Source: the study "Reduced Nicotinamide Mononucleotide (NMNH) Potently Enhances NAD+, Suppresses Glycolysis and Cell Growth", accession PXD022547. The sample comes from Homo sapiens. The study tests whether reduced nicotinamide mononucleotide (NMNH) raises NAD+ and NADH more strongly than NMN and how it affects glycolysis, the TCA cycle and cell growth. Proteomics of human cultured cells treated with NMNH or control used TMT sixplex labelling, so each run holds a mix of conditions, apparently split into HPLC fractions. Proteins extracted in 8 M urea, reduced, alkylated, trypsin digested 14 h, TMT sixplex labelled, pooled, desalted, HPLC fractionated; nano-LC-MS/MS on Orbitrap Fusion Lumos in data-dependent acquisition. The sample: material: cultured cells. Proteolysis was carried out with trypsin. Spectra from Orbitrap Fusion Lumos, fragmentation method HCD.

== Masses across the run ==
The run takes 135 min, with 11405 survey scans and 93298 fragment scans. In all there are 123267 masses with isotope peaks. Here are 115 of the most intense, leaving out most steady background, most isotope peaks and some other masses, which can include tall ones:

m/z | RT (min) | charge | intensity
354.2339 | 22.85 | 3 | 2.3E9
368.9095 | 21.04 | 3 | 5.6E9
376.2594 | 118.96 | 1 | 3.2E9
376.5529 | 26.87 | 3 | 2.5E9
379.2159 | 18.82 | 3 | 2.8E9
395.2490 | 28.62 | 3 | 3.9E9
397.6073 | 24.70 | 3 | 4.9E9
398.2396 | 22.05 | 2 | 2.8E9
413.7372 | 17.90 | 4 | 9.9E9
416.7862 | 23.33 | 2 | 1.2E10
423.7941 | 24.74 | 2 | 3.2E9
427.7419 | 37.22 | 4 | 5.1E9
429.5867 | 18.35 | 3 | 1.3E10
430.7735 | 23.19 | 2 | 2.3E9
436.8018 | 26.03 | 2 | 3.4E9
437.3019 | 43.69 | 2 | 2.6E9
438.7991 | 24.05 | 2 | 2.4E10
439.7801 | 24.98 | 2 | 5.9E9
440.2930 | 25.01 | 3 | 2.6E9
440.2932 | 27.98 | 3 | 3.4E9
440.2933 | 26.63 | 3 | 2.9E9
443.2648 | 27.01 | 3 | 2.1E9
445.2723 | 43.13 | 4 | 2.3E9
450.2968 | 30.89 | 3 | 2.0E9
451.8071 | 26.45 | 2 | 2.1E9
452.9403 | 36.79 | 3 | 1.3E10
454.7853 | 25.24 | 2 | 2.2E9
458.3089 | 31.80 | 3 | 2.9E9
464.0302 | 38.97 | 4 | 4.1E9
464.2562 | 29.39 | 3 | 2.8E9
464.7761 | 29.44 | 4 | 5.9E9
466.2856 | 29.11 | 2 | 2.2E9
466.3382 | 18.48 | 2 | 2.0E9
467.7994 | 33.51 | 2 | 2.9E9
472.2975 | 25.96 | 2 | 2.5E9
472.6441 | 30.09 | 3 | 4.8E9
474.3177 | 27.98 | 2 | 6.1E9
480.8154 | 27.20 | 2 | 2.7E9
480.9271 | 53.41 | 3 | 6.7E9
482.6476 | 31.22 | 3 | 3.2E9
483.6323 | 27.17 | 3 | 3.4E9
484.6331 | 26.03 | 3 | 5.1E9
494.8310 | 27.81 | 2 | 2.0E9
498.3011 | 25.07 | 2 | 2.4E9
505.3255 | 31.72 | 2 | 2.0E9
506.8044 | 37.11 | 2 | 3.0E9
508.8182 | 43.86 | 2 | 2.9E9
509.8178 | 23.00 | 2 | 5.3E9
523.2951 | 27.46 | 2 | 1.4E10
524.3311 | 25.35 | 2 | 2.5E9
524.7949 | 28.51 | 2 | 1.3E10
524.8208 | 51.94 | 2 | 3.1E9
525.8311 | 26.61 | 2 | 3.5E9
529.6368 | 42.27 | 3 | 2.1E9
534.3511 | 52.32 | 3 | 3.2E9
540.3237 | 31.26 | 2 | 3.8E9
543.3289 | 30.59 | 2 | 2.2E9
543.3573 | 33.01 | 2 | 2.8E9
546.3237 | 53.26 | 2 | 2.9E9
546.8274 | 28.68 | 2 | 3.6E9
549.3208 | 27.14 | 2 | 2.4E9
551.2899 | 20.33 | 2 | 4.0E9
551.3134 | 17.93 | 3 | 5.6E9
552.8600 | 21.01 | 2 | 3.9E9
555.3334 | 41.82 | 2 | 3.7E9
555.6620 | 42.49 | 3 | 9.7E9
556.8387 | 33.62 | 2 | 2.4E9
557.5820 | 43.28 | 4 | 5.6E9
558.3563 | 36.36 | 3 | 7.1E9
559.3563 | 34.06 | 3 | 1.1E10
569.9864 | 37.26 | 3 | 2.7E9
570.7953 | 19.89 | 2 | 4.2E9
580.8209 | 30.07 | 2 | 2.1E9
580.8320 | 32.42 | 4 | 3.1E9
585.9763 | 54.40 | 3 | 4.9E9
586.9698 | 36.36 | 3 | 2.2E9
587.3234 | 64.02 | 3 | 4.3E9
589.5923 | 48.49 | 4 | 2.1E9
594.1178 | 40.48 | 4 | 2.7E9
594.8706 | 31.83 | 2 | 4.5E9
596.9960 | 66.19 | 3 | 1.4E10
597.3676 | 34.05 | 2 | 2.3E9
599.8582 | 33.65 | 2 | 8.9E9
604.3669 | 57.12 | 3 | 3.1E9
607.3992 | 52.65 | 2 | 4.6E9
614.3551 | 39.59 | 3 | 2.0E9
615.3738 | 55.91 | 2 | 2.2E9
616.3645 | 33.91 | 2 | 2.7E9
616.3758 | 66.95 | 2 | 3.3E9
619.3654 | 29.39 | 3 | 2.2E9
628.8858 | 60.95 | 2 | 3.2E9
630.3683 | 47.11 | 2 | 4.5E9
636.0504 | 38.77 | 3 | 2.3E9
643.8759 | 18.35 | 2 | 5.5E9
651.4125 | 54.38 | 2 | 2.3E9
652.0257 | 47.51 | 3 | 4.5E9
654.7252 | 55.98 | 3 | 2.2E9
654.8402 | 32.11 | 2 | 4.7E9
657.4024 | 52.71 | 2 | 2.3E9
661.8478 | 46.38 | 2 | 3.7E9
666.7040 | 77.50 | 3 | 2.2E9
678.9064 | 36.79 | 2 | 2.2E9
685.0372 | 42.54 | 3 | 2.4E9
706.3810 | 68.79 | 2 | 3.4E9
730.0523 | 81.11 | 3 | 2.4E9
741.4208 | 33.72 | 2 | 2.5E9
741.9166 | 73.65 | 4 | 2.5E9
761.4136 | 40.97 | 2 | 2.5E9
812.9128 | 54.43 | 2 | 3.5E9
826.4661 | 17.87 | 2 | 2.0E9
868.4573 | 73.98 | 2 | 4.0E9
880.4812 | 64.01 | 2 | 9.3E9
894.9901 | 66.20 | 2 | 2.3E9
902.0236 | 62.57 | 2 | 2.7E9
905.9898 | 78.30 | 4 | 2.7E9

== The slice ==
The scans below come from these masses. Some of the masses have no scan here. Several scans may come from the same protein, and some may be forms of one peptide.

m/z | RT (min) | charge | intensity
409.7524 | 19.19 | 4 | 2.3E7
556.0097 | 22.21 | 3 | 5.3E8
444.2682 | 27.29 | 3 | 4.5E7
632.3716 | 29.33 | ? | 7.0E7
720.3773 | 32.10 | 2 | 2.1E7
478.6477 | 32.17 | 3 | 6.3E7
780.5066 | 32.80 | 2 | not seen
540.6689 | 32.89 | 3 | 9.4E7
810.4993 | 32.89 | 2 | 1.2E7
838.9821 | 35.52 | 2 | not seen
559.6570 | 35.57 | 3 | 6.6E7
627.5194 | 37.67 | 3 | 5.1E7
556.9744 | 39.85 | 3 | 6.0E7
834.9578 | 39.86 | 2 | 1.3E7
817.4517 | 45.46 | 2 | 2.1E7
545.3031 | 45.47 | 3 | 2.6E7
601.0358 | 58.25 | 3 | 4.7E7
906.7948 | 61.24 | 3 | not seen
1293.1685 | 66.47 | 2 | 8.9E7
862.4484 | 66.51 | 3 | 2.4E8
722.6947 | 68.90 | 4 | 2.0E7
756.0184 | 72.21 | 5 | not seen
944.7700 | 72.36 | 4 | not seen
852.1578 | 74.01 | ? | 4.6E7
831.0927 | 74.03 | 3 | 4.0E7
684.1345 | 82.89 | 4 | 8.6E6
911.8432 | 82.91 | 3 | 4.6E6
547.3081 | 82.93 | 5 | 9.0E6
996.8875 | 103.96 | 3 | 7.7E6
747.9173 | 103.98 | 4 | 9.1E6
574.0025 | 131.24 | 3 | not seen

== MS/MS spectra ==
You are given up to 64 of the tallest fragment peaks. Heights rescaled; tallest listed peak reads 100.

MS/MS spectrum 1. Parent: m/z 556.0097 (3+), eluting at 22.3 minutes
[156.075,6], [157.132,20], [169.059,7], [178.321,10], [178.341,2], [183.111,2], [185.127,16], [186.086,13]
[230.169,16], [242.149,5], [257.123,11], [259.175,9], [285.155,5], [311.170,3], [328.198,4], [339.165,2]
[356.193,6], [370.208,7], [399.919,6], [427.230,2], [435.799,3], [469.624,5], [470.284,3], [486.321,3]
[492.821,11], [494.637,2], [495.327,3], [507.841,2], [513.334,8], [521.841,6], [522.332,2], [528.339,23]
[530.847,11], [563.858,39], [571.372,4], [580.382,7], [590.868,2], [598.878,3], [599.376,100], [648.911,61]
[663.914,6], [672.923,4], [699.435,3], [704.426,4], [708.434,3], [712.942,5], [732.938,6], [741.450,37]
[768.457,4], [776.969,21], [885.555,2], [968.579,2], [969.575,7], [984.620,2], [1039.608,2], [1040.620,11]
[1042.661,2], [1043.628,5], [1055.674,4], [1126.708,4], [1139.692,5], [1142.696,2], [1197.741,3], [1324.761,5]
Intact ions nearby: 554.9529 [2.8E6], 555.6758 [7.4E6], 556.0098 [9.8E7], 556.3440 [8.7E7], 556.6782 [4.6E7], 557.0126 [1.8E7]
Peptide call: unassigned

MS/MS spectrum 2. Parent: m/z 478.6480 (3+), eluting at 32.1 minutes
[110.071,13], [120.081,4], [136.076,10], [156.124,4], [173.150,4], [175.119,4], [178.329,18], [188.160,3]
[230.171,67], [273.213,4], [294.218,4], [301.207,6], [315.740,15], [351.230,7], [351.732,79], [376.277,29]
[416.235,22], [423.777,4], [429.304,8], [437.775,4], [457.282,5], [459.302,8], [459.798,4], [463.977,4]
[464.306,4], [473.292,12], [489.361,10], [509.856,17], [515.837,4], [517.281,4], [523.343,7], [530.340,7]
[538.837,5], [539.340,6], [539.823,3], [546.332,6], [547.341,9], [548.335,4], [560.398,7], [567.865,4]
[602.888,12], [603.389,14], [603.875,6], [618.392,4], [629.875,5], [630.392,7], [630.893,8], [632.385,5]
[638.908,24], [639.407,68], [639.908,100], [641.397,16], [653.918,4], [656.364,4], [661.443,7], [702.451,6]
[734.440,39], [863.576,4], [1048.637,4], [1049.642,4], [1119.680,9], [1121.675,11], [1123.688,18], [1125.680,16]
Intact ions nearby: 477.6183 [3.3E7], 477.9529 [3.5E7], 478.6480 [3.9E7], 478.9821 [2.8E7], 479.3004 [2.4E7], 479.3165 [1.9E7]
Peptide call: [+229.1629]-ADK[+229.1629]TALK[+229.1629], probable, 90%
Source protein: Cyclin-T1 (CCNT1, O60563)
Ions assigned: {"cleaved tag": 230.17, "a1": 273.21, "b1": 301.21, "y1": 376.28, "b2": 416.24, "b4^2": 437.78, "b5^2": 473.29, "y2": 489.36, "y5^2": 509.86, "y3": 560.40, "y4": 661.44}

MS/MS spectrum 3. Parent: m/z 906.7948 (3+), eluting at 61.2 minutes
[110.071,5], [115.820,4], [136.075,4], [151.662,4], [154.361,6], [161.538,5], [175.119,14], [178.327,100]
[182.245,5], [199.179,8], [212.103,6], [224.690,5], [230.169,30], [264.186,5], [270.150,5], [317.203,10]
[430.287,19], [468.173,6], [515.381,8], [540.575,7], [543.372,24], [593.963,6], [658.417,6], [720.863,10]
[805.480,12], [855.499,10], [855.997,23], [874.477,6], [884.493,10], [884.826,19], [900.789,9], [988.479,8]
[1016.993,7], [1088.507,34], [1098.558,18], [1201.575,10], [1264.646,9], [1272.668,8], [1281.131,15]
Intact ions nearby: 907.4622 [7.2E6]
Peptide call: [+229.1629]-SLLPNYTMEGERPEEGVAGGLNR, probable, 90%
Source protein: Ribosome quality control complex subunit TCF25 (TCF25, Q9BQ70)
Ions assigned: {"immonium Y": 136.08, "y1": 175.12, "cleaved tag": 230.17, "b1": 317.20, "b2": 430.29, "a3": 515.38, "b3": 543.37, "y14^2": 720.86, "precursor-H2O^3": 900.79, "b15^2": 988.48, "b16^2": 1016.99, "y20^2": 1088.51, "y11": 1098.56, "y22^2": 1201.58}

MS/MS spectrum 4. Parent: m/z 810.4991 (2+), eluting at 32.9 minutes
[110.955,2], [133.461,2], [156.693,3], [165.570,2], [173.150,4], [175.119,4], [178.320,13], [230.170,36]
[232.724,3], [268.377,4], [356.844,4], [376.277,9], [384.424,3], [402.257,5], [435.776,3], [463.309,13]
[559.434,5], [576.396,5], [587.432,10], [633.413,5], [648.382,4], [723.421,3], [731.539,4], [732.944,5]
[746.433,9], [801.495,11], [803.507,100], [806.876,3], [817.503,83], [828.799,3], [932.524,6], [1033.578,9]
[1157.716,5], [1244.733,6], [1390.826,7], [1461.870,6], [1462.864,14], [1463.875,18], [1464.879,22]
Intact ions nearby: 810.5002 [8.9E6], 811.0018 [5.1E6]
Peptide call: [+229.1629]-K[+229.1629]TDPSGLSK[+229.1629], secure, 99%
Source protein: CD166 antigen (ALCAM, Q13740)
Ions assigned: {"cleaved tag": 230.17, "y1": 376.28, "y2": 463.31, "a1": 559.43, "y3": 576.40, "b1": 587.43, "y4": 633.41, "precursor-H2O^2": 801.50, "b3": 803.51, "y6": 817.50, "y7": 932.52, "y8": 1033.58, "b8": 1244.73}

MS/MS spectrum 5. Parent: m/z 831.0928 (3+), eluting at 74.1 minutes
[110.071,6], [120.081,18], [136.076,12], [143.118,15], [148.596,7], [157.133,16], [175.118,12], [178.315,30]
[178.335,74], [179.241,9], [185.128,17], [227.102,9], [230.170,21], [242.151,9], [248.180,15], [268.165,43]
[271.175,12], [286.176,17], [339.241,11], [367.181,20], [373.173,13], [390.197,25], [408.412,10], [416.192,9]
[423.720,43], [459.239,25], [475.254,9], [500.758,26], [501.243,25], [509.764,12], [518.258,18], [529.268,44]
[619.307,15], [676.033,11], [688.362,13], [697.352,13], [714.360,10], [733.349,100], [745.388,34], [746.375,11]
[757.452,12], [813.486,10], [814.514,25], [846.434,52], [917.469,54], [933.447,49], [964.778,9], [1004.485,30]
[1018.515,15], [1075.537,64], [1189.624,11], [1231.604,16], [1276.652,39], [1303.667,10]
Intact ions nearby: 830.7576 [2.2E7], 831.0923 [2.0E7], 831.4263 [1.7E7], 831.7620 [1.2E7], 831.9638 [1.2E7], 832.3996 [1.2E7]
Peptide call: unassigned

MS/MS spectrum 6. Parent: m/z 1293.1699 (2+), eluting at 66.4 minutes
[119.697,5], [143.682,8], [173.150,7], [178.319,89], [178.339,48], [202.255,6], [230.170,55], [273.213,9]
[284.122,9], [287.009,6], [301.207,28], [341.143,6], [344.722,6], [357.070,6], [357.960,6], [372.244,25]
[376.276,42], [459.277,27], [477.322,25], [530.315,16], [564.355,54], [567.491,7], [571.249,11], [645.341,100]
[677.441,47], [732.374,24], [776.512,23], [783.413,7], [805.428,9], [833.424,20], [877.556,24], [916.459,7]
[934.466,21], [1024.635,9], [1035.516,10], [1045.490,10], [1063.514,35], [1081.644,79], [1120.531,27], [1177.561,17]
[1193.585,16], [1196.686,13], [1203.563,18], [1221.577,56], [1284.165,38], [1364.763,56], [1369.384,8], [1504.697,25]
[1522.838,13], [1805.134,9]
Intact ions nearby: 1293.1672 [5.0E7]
Peptide call: [+229.1629]-AASADSTTEGTPADGFTVLSTK[+229.1629], secure, 99%
Source protein: Core histone macro-H2A.1 (MACROH2A1, O75367)
Ions assigned: {"cleaved tag": 230.17, "a1": 273.21, "PAD internal": 284.12, "b1": 301.21, "PADG internal": 341.14, "b2": 372.24, "y1": 376.28, "b3": 459.28, "y2": 477.32, "b4": 530.32, "y3": 564.36, "b5": 645.34, "y4": 677.44, "b6": 732.37, "y5": 776.51, "a7": 805.43, "b7": 833.42, "y6": 877.56, "b8-H2O": 916.46, "b8": 934.47, "y7": 1024.64, "a9": 1035.52, "b9-H2O": 1045.49, "b9": 1063.51, "y8": 1081.64, "b10": 1120.53, "a11": 1193.59, "y9": 1196.69, "b11-H2O": 1203.56, "b11": 1221.58, "precursor-H2O^2": 1284.17, "y11": 1364.76, "b14": 1504.70, "y13": 1522.84}

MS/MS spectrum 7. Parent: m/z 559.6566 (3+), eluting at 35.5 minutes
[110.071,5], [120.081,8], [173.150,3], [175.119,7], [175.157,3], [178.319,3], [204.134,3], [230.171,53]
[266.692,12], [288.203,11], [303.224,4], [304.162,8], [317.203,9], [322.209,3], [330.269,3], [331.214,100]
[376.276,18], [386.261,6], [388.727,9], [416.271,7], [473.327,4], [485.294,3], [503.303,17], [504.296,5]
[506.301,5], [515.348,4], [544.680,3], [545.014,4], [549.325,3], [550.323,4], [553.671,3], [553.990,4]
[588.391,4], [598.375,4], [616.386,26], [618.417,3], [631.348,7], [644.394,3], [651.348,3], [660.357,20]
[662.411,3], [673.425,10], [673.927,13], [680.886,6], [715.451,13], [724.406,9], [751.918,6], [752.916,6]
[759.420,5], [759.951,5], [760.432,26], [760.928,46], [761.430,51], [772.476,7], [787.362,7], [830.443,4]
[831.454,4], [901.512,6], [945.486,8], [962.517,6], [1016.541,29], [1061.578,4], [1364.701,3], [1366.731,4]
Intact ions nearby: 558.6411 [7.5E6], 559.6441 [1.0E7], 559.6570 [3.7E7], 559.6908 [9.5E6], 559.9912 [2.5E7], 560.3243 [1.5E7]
Peptide call: [+229.1629]-SVSLVGEDERK[+229.1629], secure, 99%
Source protein: Probable ATP-dependent RNA helicase DDX27 (DDX27, Q96GQ7)
Ions assigned: {"cleaved tag": 230.17, "y2^2": 266.69, "b1": 317.20, "y3-H2O^2": 322.21, "y3^2": 331.21, "y1": 376.28, "y4^2": 388.73, "b2": 416.27, "b3-H2O": 485.29, "b3": 503.30, "y2-NH3": 515.35, "a4": 588.39, "b4-H2O": 598.38, "b4": 616.39, "y9^2": 631.35, "y3-NH3": 644.39, "b10^2": 651.35, "y10^2": 680.89, "b5": 715.45, "y4-NH3": 759.42, "b6": 772.48, "b7": 901.51, "y6-NH3": 945.49, "y6": 962.52, "b8": 1016.54, "y7": 1061.58}

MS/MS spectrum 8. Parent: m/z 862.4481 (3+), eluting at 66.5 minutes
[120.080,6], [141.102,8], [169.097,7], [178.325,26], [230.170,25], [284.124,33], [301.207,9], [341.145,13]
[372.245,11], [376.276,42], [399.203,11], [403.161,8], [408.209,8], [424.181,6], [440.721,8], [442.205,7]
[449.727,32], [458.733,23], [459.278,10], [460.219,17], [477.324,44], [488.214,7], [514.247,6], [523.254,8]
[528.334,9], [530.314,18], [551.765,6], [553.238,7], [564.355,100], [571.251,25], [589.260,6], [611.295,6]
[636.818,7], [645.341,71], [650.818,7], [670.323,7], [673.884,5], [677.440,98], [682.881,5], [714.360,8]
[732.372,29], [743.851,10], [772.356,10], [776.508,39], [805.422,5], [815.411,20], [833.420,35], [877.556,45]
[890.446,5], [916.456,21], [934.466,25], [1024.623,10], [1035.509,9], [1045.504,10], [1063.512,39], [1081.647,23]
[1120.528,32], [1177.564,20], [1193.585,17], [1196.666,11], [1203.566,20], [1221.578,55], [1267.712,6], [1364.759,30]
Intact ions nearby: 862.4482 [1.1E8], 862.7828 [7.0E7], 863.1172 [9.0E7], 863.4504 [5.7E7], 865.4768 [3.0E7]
Same neutral mass as scan 6, in a different charge state and at about the same time. Shared peaks include that scan's y3, y4, y5, y6, y7, y8, y9 and y11.
Peptide call: [+229.1629]-AASADSTTEGTPADGFTVLSTK[+229.1629], secure, 99%
Source protein: Core histone macro-H2A.1 (MACROH2A1, O75367)
Ions assigned: {"immonium F": 120.08, "PA-CO internal": 141.10, "PA internal": 169.10, "cleaved tag": 230.17, "PAD internal": 284.12, "b1": 301.21, "PADG internal": 341.15, "b2": 372.25, "y1": 376.28, "b3": 459.28, "y2": 477.32, "PADGF internal": 488.21, "b4": 530.31, "y3": 564.36, "PADGFT internal": 589.26, "b5": 645.34, "y11-H2O^2": 673.88, "y4": 677.44, "y11^2": 682.88, "b6-H2O": 714.36, "b6": 732.37, "y5": 776.51, "a7": 805.42, "b7-H2O": 815.41, "b7": 833.42, "y6": 877.56, "b8-H2O": 916.46, "b8": 934.47, "y7": 1024.62, "a9": 1035.51, "b9-H2O": 1045.50, "b9": 1063.51, "y8": 1081.65, "b10": 1120.53, "a11": 1193.59, "y9": 1196.67, "b11-H2O": 1203.57, "b11": 1221.58, "y10": 1267.71, "y11": 1364.76}

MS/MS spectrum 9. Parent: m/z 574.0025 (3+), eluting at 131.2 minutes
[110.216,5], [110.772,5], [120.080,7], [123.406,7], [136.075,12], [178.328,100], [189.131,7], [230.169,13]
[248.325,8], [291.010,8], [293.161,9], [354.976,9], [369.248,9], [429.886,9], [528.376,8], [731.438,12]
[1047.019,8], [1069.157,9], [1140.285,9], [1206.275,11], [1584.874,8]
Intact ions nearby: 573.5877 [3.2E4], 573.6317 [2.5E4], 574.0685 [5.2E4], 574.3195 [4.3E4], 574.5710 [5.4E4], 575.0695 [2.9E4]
Peptide call: unassigned

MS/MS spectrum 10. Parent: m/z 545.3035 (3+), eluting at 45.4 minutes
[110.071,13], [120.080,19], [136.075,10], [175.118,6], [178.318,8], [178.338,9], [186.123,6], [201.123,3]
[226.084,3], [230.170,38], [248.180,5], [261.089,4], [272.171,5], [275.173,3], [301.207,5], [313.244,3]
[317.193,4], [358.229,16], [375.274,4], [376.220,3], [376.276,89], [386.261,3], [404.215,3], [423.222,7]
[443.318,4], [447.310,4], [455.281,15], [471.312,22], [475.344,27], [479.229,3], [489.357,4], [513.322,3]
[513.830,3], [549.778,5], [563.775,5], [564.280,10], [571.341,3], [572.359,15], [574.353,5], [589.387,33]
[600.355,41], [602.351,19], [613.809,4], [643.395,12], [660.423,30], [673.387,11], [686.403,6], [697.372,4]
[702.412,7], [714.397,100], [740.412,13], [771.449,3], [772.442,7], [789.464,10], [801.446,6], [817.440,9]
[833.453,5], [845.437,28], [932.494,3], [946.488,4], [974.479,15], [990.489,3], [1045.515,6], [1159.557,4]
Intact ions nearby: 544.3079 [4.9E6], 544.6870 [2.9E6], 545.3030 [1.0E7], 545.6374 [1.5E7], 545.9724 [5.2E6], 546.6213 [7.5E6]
Peptide call: [+229.1629]-QLENMEANVK[+229.1629], secure, 99%
Source protein: Cyclin-T1 (CCNT1, O60563)
Ions assigned: {"cleaved tag": 230.17, "ME internal": 261.09, "b1": 358.23, "y1": 376.28, "a2": 443.32, "b2": 471.31, "y2": 475.34, "a3": 572.36, "y3": 589.39, "b3": 600.36, "y4-NH3": 643.40, "y4": 660.42, "a4": 686.40, "b4-NH3": 697.37, "b4": 714.40, "y5-H2O": 771.45, "y5-NH3": 772.44, "y5": 789.46, "a5": 817.44, "b5": 845.44, "a6": 946.49, "b6": 974.48, "b7": 1045.52, "b8": 1159.56}

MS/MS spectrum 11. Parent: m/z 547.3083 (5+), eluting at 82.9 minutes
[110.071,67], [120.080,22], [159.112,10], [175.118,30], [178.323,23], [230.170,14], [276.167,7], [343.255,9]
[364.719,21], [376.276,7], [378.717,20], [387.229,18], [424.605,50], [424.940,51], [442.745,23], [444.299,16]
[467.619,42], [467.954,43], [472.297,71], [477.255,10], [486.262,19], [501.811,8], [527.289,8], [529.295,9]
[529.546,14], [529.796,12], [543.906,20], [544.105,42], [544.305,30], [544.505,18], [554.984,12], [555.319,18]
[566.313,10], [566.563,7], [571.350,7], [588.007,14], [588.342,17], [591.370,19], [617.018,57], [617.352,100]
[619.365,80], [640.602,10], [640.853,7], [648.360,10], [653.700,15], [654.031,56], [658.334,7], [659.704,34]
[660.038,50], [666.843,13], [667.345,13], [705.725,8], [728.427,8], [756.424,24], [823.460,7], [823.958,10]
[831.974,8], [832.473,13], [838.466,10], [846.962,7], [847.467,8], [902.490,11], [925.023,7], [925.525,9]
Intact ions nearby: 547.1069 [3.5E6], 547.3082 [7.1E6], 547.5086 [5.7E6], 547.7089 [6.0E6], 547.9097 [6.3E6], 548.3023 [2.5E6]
Peptide call: [+229.1629]-LEFHQSVFDELRDK[+229.1629]LLER, secure, 99%
Source protein: Negative elongation factor B (NELFB, Q8WX92)
Ions assigned: {"immonium H": 110.07, "immonium F": 120.08, "y1": 175.12, "cleaved tag": 230.17, "b1": 343.26, "b4^2": 378.72, "y8^3": 424.61, "y8^3 M+1": 424.94, "b5^2": 442.75, "y5^2": 444.30, "y9^3": 467.62, "y9^3 M+1": 467.95, "b2": 472.30, "b6-H2O^2": 477.26, "b6^2": 486.26, "y6^2": 501.81, "precursor-NH3^5": 543.91, "precursor-NH3^5 M+1": 544.11, "precursor-NH3^5 M+2": 544.31, "precursor-NH3^5 M+3": 544.51, "y11^3": 554.98, "y11^3 M+1": 555.32, "y7-NH3^2": 571.35, "y12^3": 588.01, "y12^3 M+1": 588.34, "a3": 591.37, "y13^3": 617.02, "y13^3 M+1": 617.35, "b3": 619.37, "b9-NH3^2": 658.33, "y14^3": 659.70, "y14^3 M+1": 660.04, "b9^2": 666.84, "b9^2 M+1": 667.35, "a4": 728.43, "b4": 756.42, "y11-NH3^2": 823.46, "y11-NH3^2 M+1": 823.96, "y11^2": 831.97, "y11^2 M+1": 832.47, "y13^2": 925.02, "y13^2 M+1": 925.53}

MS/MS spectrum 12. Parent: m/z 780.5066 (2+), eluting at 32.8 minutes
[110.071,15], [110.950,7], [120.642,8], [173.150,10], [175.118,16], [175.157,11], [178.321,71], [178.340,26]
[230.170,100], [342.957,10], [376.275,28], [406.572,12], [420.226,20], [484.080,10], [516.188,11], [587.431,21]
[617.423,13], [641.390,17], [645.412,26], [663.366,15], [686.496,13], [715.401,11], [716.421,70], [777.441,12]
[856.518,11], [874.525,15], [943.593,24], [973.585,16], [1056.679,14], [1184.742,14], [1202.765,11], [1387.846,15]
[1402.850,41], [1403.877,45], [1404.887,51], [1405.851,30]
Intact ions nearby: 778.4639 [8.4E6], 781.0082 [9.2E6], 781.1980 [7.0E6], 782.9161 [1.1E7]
Peptide call: [+229.1629]-K[+229.1629]VQELQK[+229.1629], probable, 95%
Source protein: Exocyst complex component 5 (EXOC5, O00471)
Ions assigned: {"cleaved tag": 230.17, "y1": 376.28, "b1": 587.43, "y3": 617.42, "b2": 686.50, "y5-H2O": 856.52, "y5": 874.53, "b4": 943.59, "y6": 973.59, "b5": 1056.68, "b6": 1184.74}

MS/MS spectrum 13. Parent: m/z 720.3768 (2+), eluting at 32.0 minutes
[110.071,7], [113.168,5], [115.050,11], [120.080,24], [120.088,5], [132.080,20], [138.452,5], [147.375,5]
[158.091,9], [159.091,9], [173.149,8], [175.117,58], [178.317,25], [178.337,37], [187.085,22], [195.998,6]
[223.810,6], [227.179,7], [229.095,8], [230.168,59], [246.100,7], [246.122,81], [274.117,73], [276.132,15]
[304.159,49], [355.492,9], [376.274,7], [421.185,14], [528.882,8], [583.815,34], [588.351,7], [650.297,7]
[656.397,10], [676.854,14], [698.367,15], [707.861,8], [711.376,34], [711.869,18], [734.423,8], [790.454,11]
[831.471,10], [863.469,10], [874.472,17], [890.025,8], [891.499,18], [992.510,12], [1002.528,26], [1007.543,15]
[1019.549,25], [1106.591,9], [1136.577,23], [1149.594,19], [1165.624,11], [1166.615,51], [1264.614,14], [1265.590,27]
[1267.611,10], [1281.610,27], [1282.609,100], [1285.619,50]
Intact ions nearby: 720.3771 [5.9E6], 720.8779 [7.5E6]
Peptide call: SWFQTK[+229.1629]EER, secure, 99%
Source protein: Probable ATP-dependent RNA helicase DDX27 (DDX27, Q96GQ7)
Ions assigned: {"immonium F": 120.08, "y1-NH3": 158.09, "immonium W": 159.09, "y1": 175.12, "cleaved tag": 230.17, "a2": 246.12, "b2": 274.12, "FQ internal": 276.13, "y2": 304.16, "b3": 421.19, "y7^2": 583.82, "TK[+229.1629]E internal": 588.35, "b5": 650.30, "y8^2": 676.85, "precursor-H2O^2": 711.38, "y4": 790.45, "y5-NH3": 874.47, "y5": 891.50, "y6-NH3": 1002.53, "b6": 1007.54, "y6": 1019.55, "b7": 1136.58, "y7-NH3": 1149.59, "y7": 1166.62}

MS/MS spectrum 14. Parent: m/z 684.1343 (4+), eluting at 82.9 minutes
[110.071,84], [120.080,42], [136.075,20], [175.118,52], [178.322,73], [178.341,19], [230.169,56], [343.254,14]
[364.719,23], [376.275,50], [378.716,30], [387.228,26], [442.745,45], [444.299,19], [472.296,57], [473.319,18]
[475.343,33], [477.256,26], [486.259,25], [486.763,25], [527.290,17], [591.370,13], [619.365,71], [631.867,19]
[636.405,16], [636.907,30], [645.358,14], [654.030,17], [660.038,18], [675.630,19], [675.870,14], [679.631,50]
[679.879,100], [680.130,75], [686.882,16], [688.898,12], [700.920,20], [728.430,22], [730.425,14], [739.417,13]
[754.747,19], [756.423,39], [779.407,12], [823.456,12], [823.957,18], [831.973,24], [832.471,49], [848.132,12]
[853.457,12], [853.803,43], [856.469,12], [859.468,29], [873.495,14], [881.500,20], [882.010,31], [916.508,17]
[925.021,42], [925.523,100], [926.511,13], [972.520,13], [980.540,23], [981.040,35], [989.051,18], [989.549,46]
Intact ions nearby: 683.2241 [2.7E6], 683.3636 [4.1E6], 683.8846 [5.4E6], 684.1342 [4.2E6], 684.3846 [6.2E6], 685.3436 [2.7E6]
Peptide call: [+229.1629]-LEFHQSVFDELRDK[+229.1629]LLER with an M+1 precursor, secure, 99%
Source protein: Negative elongation factor B (NELFB, Q8WX92)
Ions assigned: {"immonium H": 110.07, "immonium F": 120.08, "y1": 175.12, "cleaved tag": 230.17, "b1": 343.25, "b4^2": 378.72, "b5^2": 442.75, "y5^2": 444.30, "b2": 472.30, "b6-H2O^2": 477.26, "b6^2": 486.26, "b6^2 M+1": 486.76, "b7-NH3^2": 527.29, "a3": 591.37, "b3": 619.37, "y8^2": 636.41, "y8^2 M+1": 636.91, "precursor-NH3^4": 679.63, "precursor-NH3^4 M+1": 679.88, "precursor-NH3^4 M+2": 680.13, "y9^2": 700.92, "a4": 728.43, "b4": 756.42, "y11-NH3^2": 823.46, "y11-NH3^2 M+1": 823.96, "y11^2": 831.97, "y11^2 M+1": 832.47, "y12^2": 881.50, "y13-NH3^2": 916.51, "y13^2": 925.02, "y13^2 M+1": 925.52, "y14-NH3^2": 980.54, "y14-NH3^2 M+1": 981.04, "y14^2": 989.05, "y14^2 M+1": 989.55}

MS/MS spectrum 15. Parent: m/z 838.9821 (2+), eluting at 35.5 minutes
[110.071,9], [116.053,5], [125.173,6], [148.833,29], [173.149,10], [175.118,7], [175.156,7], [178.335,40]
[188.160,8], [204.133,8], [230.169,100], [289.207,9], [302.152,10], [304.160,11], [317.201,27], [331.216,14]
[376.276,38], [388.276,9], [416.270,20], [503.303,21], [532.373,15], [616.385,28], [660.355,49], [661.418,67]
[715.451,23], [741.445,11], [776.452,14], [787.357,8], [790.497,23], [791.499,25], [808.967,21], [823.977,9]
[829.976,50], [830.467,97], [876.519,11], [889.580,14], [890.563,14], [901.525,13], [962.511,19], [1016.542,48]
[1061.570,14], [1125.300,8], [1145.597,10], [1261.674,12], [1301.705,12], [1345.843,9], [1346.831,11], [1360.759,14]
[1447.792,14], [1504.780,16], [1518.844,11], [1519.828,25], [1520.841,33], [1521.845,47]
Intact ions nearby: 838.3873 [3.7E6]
The same neutral mass as scan 7, in a different charge state and at about the same time. Shared peaks include scan 7's b3, b4, b5, b7, b8, y1, y6 and y7.
Peptide call: [+229.1629]-SVSLVGEDERK[+229.1629], secure, 99%
Source protein: Probable ATP-dependent RNA helicase DDX27 (DDX27, Q96GQ7)
Ions assigned: {"cleaved tag": 230.17, "a1": 289.21, "b1": 317.20, "y1": 376.28, "a2": 388.28, "b2": 416.27, "b3": 503.30, "y2": 532.37, "b4": 616.39, "y3": 661.42, "b5": 715.45, "y4": 776.45, "precursor-H2O^2": 829.98, "precursor-NH3^2": 830.47, "b7": 901.53, "y6": 962.51, "b8": 1016.54, "y7": 1061.57, "b9": 1145.60, "y9": 1261.67, "b10": 1301.71, "y10": 1360.76}

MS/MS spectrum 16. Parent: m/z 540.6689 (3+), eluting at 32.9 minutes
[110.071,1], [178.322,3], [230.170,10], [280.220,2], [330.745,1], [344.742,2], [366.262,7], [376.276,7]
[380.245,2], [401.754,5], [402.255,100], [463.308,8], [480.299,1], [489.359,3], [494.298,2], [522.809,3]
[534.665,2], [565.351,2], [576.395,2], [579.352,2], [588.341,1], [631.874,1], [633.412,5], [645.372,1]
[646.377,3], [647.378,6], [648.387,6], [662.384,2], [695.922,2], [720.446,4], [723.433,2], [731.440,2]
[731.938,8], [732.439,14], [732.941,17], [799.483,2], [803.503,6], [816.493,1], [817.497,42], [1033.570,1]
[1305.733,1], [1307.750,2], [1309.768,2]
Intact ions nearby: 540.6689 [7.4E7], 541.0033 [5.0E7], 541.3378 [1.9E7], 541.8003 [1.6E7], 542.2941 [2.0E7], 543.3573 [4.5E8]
The same neutral mass as scan 4, at another charge and at about the same time. Shared peaks include scan 4's b3, y1, y2, y3, y4, y6 and y8.
Peptide call: [+229.1629]-K[+229.1629]TDPSGLSK[+229.1629], secure, 99%
Source protein: CD166 antigen (ALCAM, Q13740)
Ions assigned: {"cleaved tag": 230.17, "b2^2": 344.74, "y1": 376.28, "b3^2": 402.26, "y2": 463.31, "b5^2": 494.30, "b6^2": 522.81, "precursor-H2O^3": 534.67, "y3": 576.40, "b7^2": 579.35, "y4": 633.41, "y5": 720.45, "y6-H2O": 799.48, "b3": 803.50, "y6": 817.50, "y8": 1033.57}

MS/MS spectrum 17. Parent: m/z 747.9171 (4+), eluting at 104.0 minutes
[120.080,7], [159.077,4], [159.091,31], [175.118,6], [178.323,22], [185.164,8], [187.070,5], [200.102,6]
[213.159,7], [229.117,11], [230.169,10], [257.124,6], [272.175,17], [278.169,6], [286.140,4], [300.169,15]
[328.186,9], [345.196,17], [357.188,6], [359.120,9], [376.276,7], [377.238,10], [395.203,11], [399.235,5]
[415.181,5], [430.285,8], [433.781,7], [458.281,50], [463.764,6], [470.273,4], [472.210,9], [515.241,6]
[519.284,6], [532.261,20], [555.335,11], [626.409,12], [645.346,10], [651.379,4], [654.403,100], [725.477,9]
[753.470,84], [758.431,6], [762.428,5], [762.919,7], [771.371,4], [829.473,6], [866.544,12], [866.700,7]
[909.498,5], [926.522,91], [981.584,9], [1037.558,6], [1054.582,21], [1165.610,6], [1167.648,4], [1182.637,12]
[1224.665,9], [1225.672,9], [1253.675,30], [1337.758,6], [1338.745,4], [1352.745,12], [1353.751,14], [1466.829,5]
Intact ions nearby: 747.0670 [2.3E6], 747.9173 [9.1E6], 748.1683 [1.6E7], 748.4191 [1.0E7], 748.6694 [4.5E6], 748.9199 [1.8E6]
Peptide call: [+229.1629]-DIPVVIDADGLWLVAQQPALIHGYR, secure, 99%
Source protein: ATP-dependent (S)-NAD(P)H-hydrate dehydratase (NAXD, Q8IW45)
Ions assigned: {"DA-CO internal": 159.08, "immonium W": 159.09, "y1": 175.12, "VI-CO internal": 185.16, "DA internal": 187.07, "AQ internal": 200.10, "VI internal": 213.16, "ID internal": 229.12, "cleaved tag": 230.17, "QQ internal": 257.12, "LW-CO internal": 272.18, "DGL internal": 286.14, "LW internal": 300.17, "VID internal": 328.19, "b1": 345.20, "DADG internal": 359.12, "y3": 395.20, "IDAD internal": 415.18, "a2": 430.29, "b2": 458.28, "y8^2": 463.76, "GLWL internal": 470.27, "y4-NH3": 515.24, "y9-NH3^2": 519.28, "y4": 532.26, "b3": 555.34, "a4": 626.41, "y5": 645.35, "b4": 654.40, "a5": 725.48, "b5": 753.47, "y6": 758.43, "y7": 829.47, "y8-NH3": 909.50, "y8": 926.52, "b7": 981.58, "y9-NH3": 1037.56, "y9": 1054.58, "y10-NH3": 1165.61, "b9": 1167.65, "y10": 1182.64, "b10": 1224.67, "b10 M+1": 1225.67, "y11": 1253.68, "b11": 1337.76, "y12": 1352.75, "y12 M+1": 1353.75}

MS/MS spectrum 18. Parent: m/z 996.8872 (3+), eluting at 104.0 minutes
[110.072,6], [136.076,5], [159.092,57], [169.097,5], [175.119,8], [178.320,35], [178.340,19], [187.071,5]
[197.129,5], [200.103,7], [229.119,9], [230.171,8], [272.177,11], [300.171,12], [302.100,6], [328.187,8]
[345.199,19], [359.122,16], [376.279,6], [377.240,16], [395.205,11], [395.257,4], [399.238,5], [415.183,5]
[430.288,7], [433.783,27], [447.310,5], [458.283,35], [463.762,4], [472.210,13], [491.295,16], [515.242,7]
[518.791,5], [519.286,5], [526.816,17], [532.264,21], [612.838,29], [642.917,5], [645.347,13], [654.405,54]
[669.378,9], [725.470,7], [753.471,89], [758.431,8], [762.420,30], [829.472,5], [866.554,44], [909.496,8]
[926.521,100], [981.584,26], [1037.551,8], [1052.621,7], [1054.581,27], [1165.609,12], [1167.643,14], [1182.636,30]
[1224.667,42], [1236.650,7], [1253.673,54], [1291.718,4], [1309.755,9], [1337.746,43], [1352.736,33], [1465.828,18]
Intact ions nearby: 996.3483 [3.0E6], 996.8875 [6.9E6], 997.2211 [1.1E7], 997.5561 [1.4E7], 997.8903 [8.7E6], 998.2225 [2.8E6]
The same neutral mass as scan 17, in a different charge state and at about the same time. The peaks in common include that scan's y6, y7, y8, y8^2, y9, y10, y11 and y12.
Peptide call: [+229.1629]-DIPVVIDADGLWLVAQQPALIHGYR, secure, 99%
Source protein: ATP-dependent (S)-NAD(P)H-hydrate dehydratase (NAXD, Q8IW45)
Ions assigned: {"immonium H": 110.07, "immonium Y": 136.08, "immonium W": 159.09, "PA internal": 169.10, "y1": 175.12, "DA internal": 187.07, "PV internal": 197.13, "AQ internal": 200.10, "ID internal": 229.12, "cleaved tag": 230.17, "LW-CO internal": 272.18, "LW internal": 300.17, "DAD internal": 302.10, "VID internal": 328.19, "b1": 345.20, "DADG internal": 359.12, "y3": 395.21, "WLV internal": 399.24, "IDAD internal": 415.18, "a2": 430.29, "b2": 458.28, "y8^2": 463.76, "y4-NH3": 515.24, "y9-NH3^2": 519.29, "y4": 532.26, "y5": 645.35, "b4": 654.41, "b5": 753.47, "y6": 758.43, "y7": 829.47, "b6": 866.55, "y8-NH3": 909.50, "y8": 926.52, "b7": 981.58, "y9-NH3": 1037.55, "b8": 1052.62, "y9": 1054.58, "y10-NH3": 1165.61, "b9": 1167.64, "y10": 1182.64, "b10": 1224.67, "y11-NH3": 1236.65, "y11": 1253.67, "a11": 1309.76, "b11": 1337.75, "y12": 1352.74, "y13": 1465.83}

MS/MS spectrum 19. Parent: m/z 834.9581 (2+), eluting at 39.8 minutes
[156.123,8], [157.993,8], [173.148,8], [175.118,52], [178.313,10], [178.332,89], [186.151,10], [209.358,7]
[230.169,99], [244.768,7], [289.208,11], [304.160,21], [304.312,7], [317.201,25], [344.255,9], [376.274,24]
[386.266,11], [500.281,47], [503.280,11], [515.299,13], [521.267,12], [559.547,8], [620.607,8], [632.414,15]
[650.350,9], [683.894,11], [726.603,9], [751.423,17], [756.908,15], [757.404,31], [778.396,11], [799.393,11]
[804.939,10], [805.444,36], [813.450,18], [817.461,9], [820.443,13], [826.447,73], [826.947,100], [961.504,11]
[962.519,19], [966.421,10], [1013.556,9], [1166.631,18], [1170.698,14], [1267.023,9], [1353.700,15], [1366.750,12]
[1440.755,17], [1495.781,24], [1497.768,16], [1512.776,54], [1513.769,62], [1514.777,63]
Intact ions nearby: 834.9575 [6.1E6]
Compared with scan 13, the neutral mass is about 229.16 Da heavier. Shared peaks include scan 13's y1, y2 and y7. Moved by the same mass: scan 13's b2 to 503.28, b3 to 650.35.
Peptide call: [+229.1629]-SWFQTK[+229.1629]EER, secure, 99%
Source protein: Probable ATP-dependent RNA helicase DDX27 (DDX27, Q96GQ7)
Ions assigned: {"y1": 175.12, "cleaved tag": 230.17, "a1": 289.21, "y2": 304.16, "b1": 317.20, "b2": 503.28, "b3": 650.35, "precursor-NH3^2": 826.45, "precursor-NH3^2 M+1": 826.95, "y7": 1166.63}

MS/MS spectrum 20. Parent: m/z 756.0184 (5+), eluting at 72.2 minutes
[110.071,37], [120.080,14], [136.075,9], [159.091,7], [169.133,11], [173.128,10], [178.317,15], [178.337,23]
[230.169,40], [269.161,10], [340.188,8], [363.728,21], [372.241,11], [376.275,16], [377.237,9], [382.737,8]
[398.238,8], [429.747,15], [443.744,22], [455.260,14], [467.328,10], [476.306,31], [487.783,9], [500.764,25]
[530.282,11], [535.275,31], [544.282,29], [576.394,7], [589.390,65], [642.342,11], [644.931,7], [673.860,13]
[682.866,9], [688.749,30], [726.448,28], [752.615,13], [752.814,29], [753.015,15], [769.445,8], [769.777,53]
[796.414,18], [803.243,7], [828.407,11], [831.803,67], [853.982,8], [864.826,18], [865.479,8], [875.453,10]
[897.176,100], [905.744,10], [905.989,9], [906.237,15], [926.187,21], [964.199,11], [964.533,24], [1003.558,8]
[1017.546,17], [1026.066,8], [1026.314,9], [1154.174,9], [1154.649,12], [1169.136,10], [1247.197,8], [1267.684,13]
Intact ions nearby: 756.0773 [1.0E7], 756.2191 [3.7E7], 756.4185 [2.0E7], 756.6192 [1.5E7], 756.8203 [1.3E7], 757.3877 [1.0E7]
Peptide call: [+229.1629]-FVIHC[+57.0215]NSPVWGADK[+229.1629]C[+57.0215]EELLEK[+229.1629]TVK[+229.1629], secure, 99%
Source protein: Core histone macro-H2A.1 (MACROH2A1, O75367)
Ions assigned: {"immonium H": 110.07, "immonium F": 120.08, "immonium W": 159.09, "cleaved tag": 230.17, "b4^2": 363.73, "y1": 376.28, "b1": 377.24, "b5^2": 443.74, "y4^2": 467.33, "b2": 476.31, "b6^2": 500.76, "b7-H2O^2": 535.28, "b7^2": 544.28, "y3": 576.39, "b3": 589.39, "b9^2": 642.34, "y7^2": 644.93, "y11^3": 688.75, "b4": 726.45, "precursor-NH3^5": 752.62, "precursor-NH3^5 M+1": 752.81, "precursor-NH3^5 M+2": 753.02, "y14^3": 769.78, "y15^3": 831.80, "y10^2": 853.98, "y16^3": 864.83, "y17^3": 897.18, "y18^3": 926.19, "y19^3": 964.20, "y19^3 M+1": 964.53, "y20^3": 1017.55, "y15^2": 1247.20}

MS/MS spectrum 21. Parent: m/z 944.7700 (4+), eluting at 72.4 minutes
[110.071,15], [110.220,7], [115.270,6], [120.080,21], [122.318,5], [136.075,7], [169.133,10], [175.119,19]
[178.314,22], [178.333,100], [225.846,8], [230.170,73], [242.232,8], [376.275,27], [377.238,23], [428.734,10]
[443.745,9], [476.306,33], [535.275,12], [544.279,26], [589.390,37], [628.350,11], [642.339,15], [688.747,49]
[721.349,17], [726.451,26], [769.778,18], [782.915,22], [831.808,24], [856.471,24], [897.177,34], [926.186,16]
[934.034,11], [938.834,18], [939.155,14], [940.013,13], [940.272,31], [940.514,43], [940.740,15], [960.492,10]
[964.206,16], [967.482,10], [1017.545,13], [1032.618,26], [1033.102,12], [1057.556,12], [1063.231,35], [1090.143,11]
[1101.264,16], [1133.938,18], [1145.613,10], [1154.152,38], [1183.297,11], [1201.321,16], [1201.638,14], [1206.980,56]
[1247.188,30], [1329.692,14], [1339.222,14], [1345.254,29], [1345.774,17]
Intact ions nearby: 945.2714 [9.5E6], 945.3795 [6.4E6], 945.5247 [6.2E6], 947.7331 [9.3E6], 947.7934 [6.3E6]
Same neutral mass as scan 20, in a different charge state and at about the same time. Recurring here: that scan's y11^3, y14^3, y15^2, y15^3, y17^3, y18^3, y19^3 and y20^3.
Peptide call: [+229.1629]-FVIHC[+57.0215]NSPVWGADK[+229.1629]C[+57.0215]EELLEK[+229.1629]TVK[+229.1629], secure, 99%
Source protein: Core histone macro-H2A.1 (MACROH2A1, O75367)
Ions assigned: {"immonium H": 110.07, "immonium F": 120.08, "cleaved tag": 230.17, "y1": 376.28, "b1": 377.24, "b5^2": 443.75, "b2": 476.31, "b7-H2O^2": 535.28, "b7^2": 544.28, "b3": 589.39, "b9^2": 642.34, "y11^3": 688.75, "b4": 726.45, "y14^3": 769.78, "y15^3": 831.81, "y17^3": 897.18, "y18^3": 926.19, "precursor-H2O^4": 940.27, "precursor-NH3^4": 940.51, "y19^3": 964.21, "y20^3": 1017.55, "y11^2": 1032.62, "y21^3": 1063.23, "y12^2": 1090.14, "y23^3": 1133.94, "y14^2": 1154.15, "y15^2": 1247.19, "y17^2": 1345.25}

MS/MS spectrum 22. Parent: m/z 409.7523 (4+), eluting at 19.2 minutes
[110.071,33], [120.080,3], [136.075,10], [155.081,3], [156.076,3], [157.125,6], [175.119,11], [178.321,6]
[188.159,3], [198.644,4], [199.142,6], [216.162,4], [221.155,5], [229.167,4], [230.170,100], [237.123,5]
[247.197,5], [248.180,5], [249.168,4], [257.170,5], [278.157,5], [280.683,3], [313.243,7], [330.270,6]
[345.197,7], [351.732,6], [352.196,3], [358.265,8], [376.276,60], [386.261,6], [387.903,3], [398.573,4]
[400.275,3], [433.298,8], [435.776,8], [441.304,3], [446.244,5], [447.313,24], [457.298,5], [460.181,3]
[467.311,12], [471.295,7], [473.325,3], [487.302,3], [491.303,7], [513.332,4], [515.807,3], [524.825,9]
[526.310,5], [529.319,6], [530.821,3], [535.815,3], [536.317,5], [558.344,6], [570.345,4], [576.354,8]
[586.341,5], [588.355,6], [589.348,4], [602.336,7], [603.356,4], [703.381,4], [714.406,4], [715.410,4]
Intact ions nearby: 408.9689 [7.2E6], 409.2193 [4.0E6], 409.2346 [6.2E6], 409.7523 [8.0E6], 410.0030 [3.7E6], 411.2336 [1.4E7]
Peptide call: [+229.1629]-KTEDK[+229.1629]EAK[+229.1629], uncertain, 60%; alternatively K[+229.1629]TEDK[+229.1629]EAK[+229.1629], outside chance, 35%
Source protein: Probable ATP-dependent RNA helicase DDX27 (DDX27, Q96GQ7)
Ions assigned, assuming the first: {"b2-H2O^2": 221.16, "cleaved tag": 230.17, "a1": 330.27, "b4^2": 352.20, "b1": 358.27, "y1": 376.28, "b2-H2O": 441.30, "y2": 447.31, "y4^2": 467.31, "y5^2": 524.83, "b5^2": 530.82, "y3-H2O": 558.34, "b3-H2O": 570.35, "y3": 576.35, "b6-H2O^2": 586.34, "b3": 588.36, "y6^2": 589.35, "EDK[+229.1629] internal": 602.34, "b4": 703.38}

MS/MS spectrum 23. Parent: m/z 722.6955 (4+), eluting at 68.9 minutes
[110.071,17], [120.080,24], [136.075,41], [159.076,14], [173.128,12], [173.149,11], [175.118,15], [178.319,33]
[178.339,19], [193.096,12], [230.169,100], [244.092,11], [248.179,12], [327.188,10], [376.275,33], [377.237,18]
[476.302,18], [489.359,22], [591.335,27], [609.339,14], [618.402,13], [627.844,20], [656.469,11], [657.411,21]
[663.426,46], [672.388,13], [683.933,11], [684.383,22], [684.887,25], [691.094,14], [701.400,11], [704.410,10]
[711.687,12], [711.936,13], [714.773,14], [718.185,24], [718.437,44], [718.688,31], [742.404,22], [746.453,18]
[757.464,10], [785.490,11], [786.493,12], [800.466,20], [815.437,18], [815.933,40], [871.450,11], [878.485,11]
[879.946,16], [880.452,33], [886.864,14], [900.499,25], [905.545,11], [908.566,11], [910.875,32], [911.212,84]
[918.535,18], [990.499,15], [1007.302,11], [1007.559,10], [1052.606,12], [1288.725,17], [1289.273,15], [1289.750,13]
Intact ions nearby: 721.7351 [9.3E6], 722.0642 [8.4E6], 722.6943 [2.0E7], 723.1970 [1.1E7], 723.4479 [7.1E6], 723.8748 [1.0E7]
Peptide call: [+229.1629]-NTLNIDK[+229.1629]LK[+229.1629]IETAQELK[+229.1629], secure, 99%
Source protein: Nucleoporin p58/p45 (NUP58, Q9BVL2)
Ions assigned: {"cleaved tag": 230.17, "y1": 376.28, "y2": 489.36, "y3": 618.40, "b11^3": 657.41, "y11^3": 663.43, "b4": 672.39, "b12^3": 691.09, "b13^3": 714.77, "precursor-H2O^4": 718.19, "precursor-NH3^4": 718.44, "precursor-NH3^4 M+1": 718.69, "y4": 746.45, "b14^3": 757.46, "b15^3": 800.47, "b6": 900.50, "y6": 918.54}

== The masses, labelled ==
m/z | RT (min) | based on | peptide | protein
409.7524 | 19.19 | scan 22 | [+229.1629]-KTEDK[+229.1629]EAK[+229.1629] (site uncertain) | DDX27
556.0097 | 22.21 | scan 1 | unknown | -
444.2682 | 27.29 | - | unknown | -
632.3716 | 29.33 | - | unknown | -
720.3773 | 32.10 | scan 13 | SWFQTK[+229.1629]EER | DDX27
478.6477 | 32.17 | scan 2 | [+229.1629]-ADK[+229.1629]TALK[+229.1629] | CCNT1
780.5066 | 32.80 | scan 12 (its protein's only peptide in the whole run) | [+229.1629]-K[+229.1629]VQELQK[+229.1629] | EXOC5 (rests on one peptide)
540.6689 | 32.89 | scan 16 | [+229.1629]-K[+229.1629]TDPSGLSK[+229.1629] | ALCAM
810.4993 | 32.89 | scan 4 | [+229.1629]-K[+229.1629]TDPSGLSK[+229.1629] | ALCAM
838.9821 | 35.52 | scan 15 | [+229.1629]-SVSLVGEDERK[+229.1629] | DDX27
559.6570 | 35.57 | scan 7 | [+229.1629]-SVSLVGEDERK[+229.1629] | DDX27
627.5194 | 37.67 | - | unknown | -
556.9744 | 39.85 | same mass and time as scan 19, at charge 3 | [+229.1629]-SWFQTK[+229.1629]EER | DDX27
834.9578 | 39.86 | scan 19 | [+229.1629]-SWFQTK[+229.1629]EER | DDX27
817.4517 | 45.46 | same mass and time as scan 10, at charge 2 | [+229.1629]-QLENMEANVK[+229.1629] | CCNT1
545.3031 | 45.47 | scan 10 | [+229.1629]-QLENMEANVK[+229.1629] | CCNT1
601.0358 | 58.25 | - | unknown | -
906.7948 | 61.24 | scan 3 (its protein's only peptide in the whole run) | [+229.1629]-SLLPNYTMEGERPEEGVAGGLNR | TCF25 (rests on one peptide)
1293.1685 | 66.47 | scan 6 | [+229.1629]-AASADSTTEGTPADGFTVLSTK[+229.1629] | MACROH2A1
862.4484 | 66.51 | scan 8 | [+229.1629]-AASADSTTEGTPADGFTVLSTK[+229.1629] | MACROH2A1
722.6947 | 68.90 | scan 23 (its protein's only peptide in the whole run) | [+229.1629]-NTLNIDK[+229.1629]LK[+229.1629]IETAQELK[+229.1629] | NUP58 (rests on one peptide)
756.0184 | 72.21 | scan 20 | [+229.1629]-FVIHC[+57.0215]NSPVWGADK[+229.1629]C[+57.0215]EELLEK[+229.1629]TVK[+229.1629] | MACROH2A1
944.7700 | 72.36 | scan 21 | [+229.1629]-FVIHC[+57.0215]NSPVWGADK[+229.1629]C[+57.0215]EELLEK[+229.1629]TVK[+229.1629] | MACROH2A1
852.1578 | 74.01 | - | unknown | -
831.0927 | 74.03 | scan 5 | unknown | -
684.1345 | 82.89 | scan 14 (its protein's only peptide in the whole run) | [+229.1629]-LEFHQSVFDELRDK[+229.1629]LLER with an M+1 precursor | NELFB (rests on one peptide)
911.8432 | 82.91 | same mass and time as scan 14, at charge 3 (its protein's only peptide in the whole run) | [+229.1629]-LEFHQSVFDELRDK[+229.1629]LLER with an M+1 precursor | NELFB (rests on one peptide)
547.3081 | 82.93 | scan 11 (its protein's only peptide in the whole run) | [+229.1629]-LEFHQSVFDELRDK[+229.1629]LLER | NELFB (rests on one peptide)
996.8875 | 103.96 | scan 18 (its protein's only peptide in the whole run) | [+229.1629]-DIPVVIDADGLWLVAQQPALIHGYR | NAXD (rests on one peptide)
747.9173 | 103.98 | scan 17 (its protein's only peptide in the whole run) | [+229.1629]-DIPVVIDADGLWLVAQQPALIHGYR | NAXD (rests on one peptide)
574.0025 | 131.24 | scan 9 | unknown | -

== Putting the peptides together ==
- Scans 2 and 10: 2 peptides of Cyclin-T1 (CCNT1, O60563). These scans cover residues 406-415 and 455-461 of its 726 residues.
- Scans 6, 8, 20 and 21: 2 peptides of Core histone macro-H2A.1 (MACROH2A1, O75367). These scans cover residues 168-189 and 269-292 of its 369 residues.
- Scans 7, 13, 15, 19 and 22: 3 peptides of Probable ATP-dependent RNA helicase DDX27 (DDX27, Q96GQ7). These scans cover residues 98-105, 532-542 and 620-628 of its 765 residues.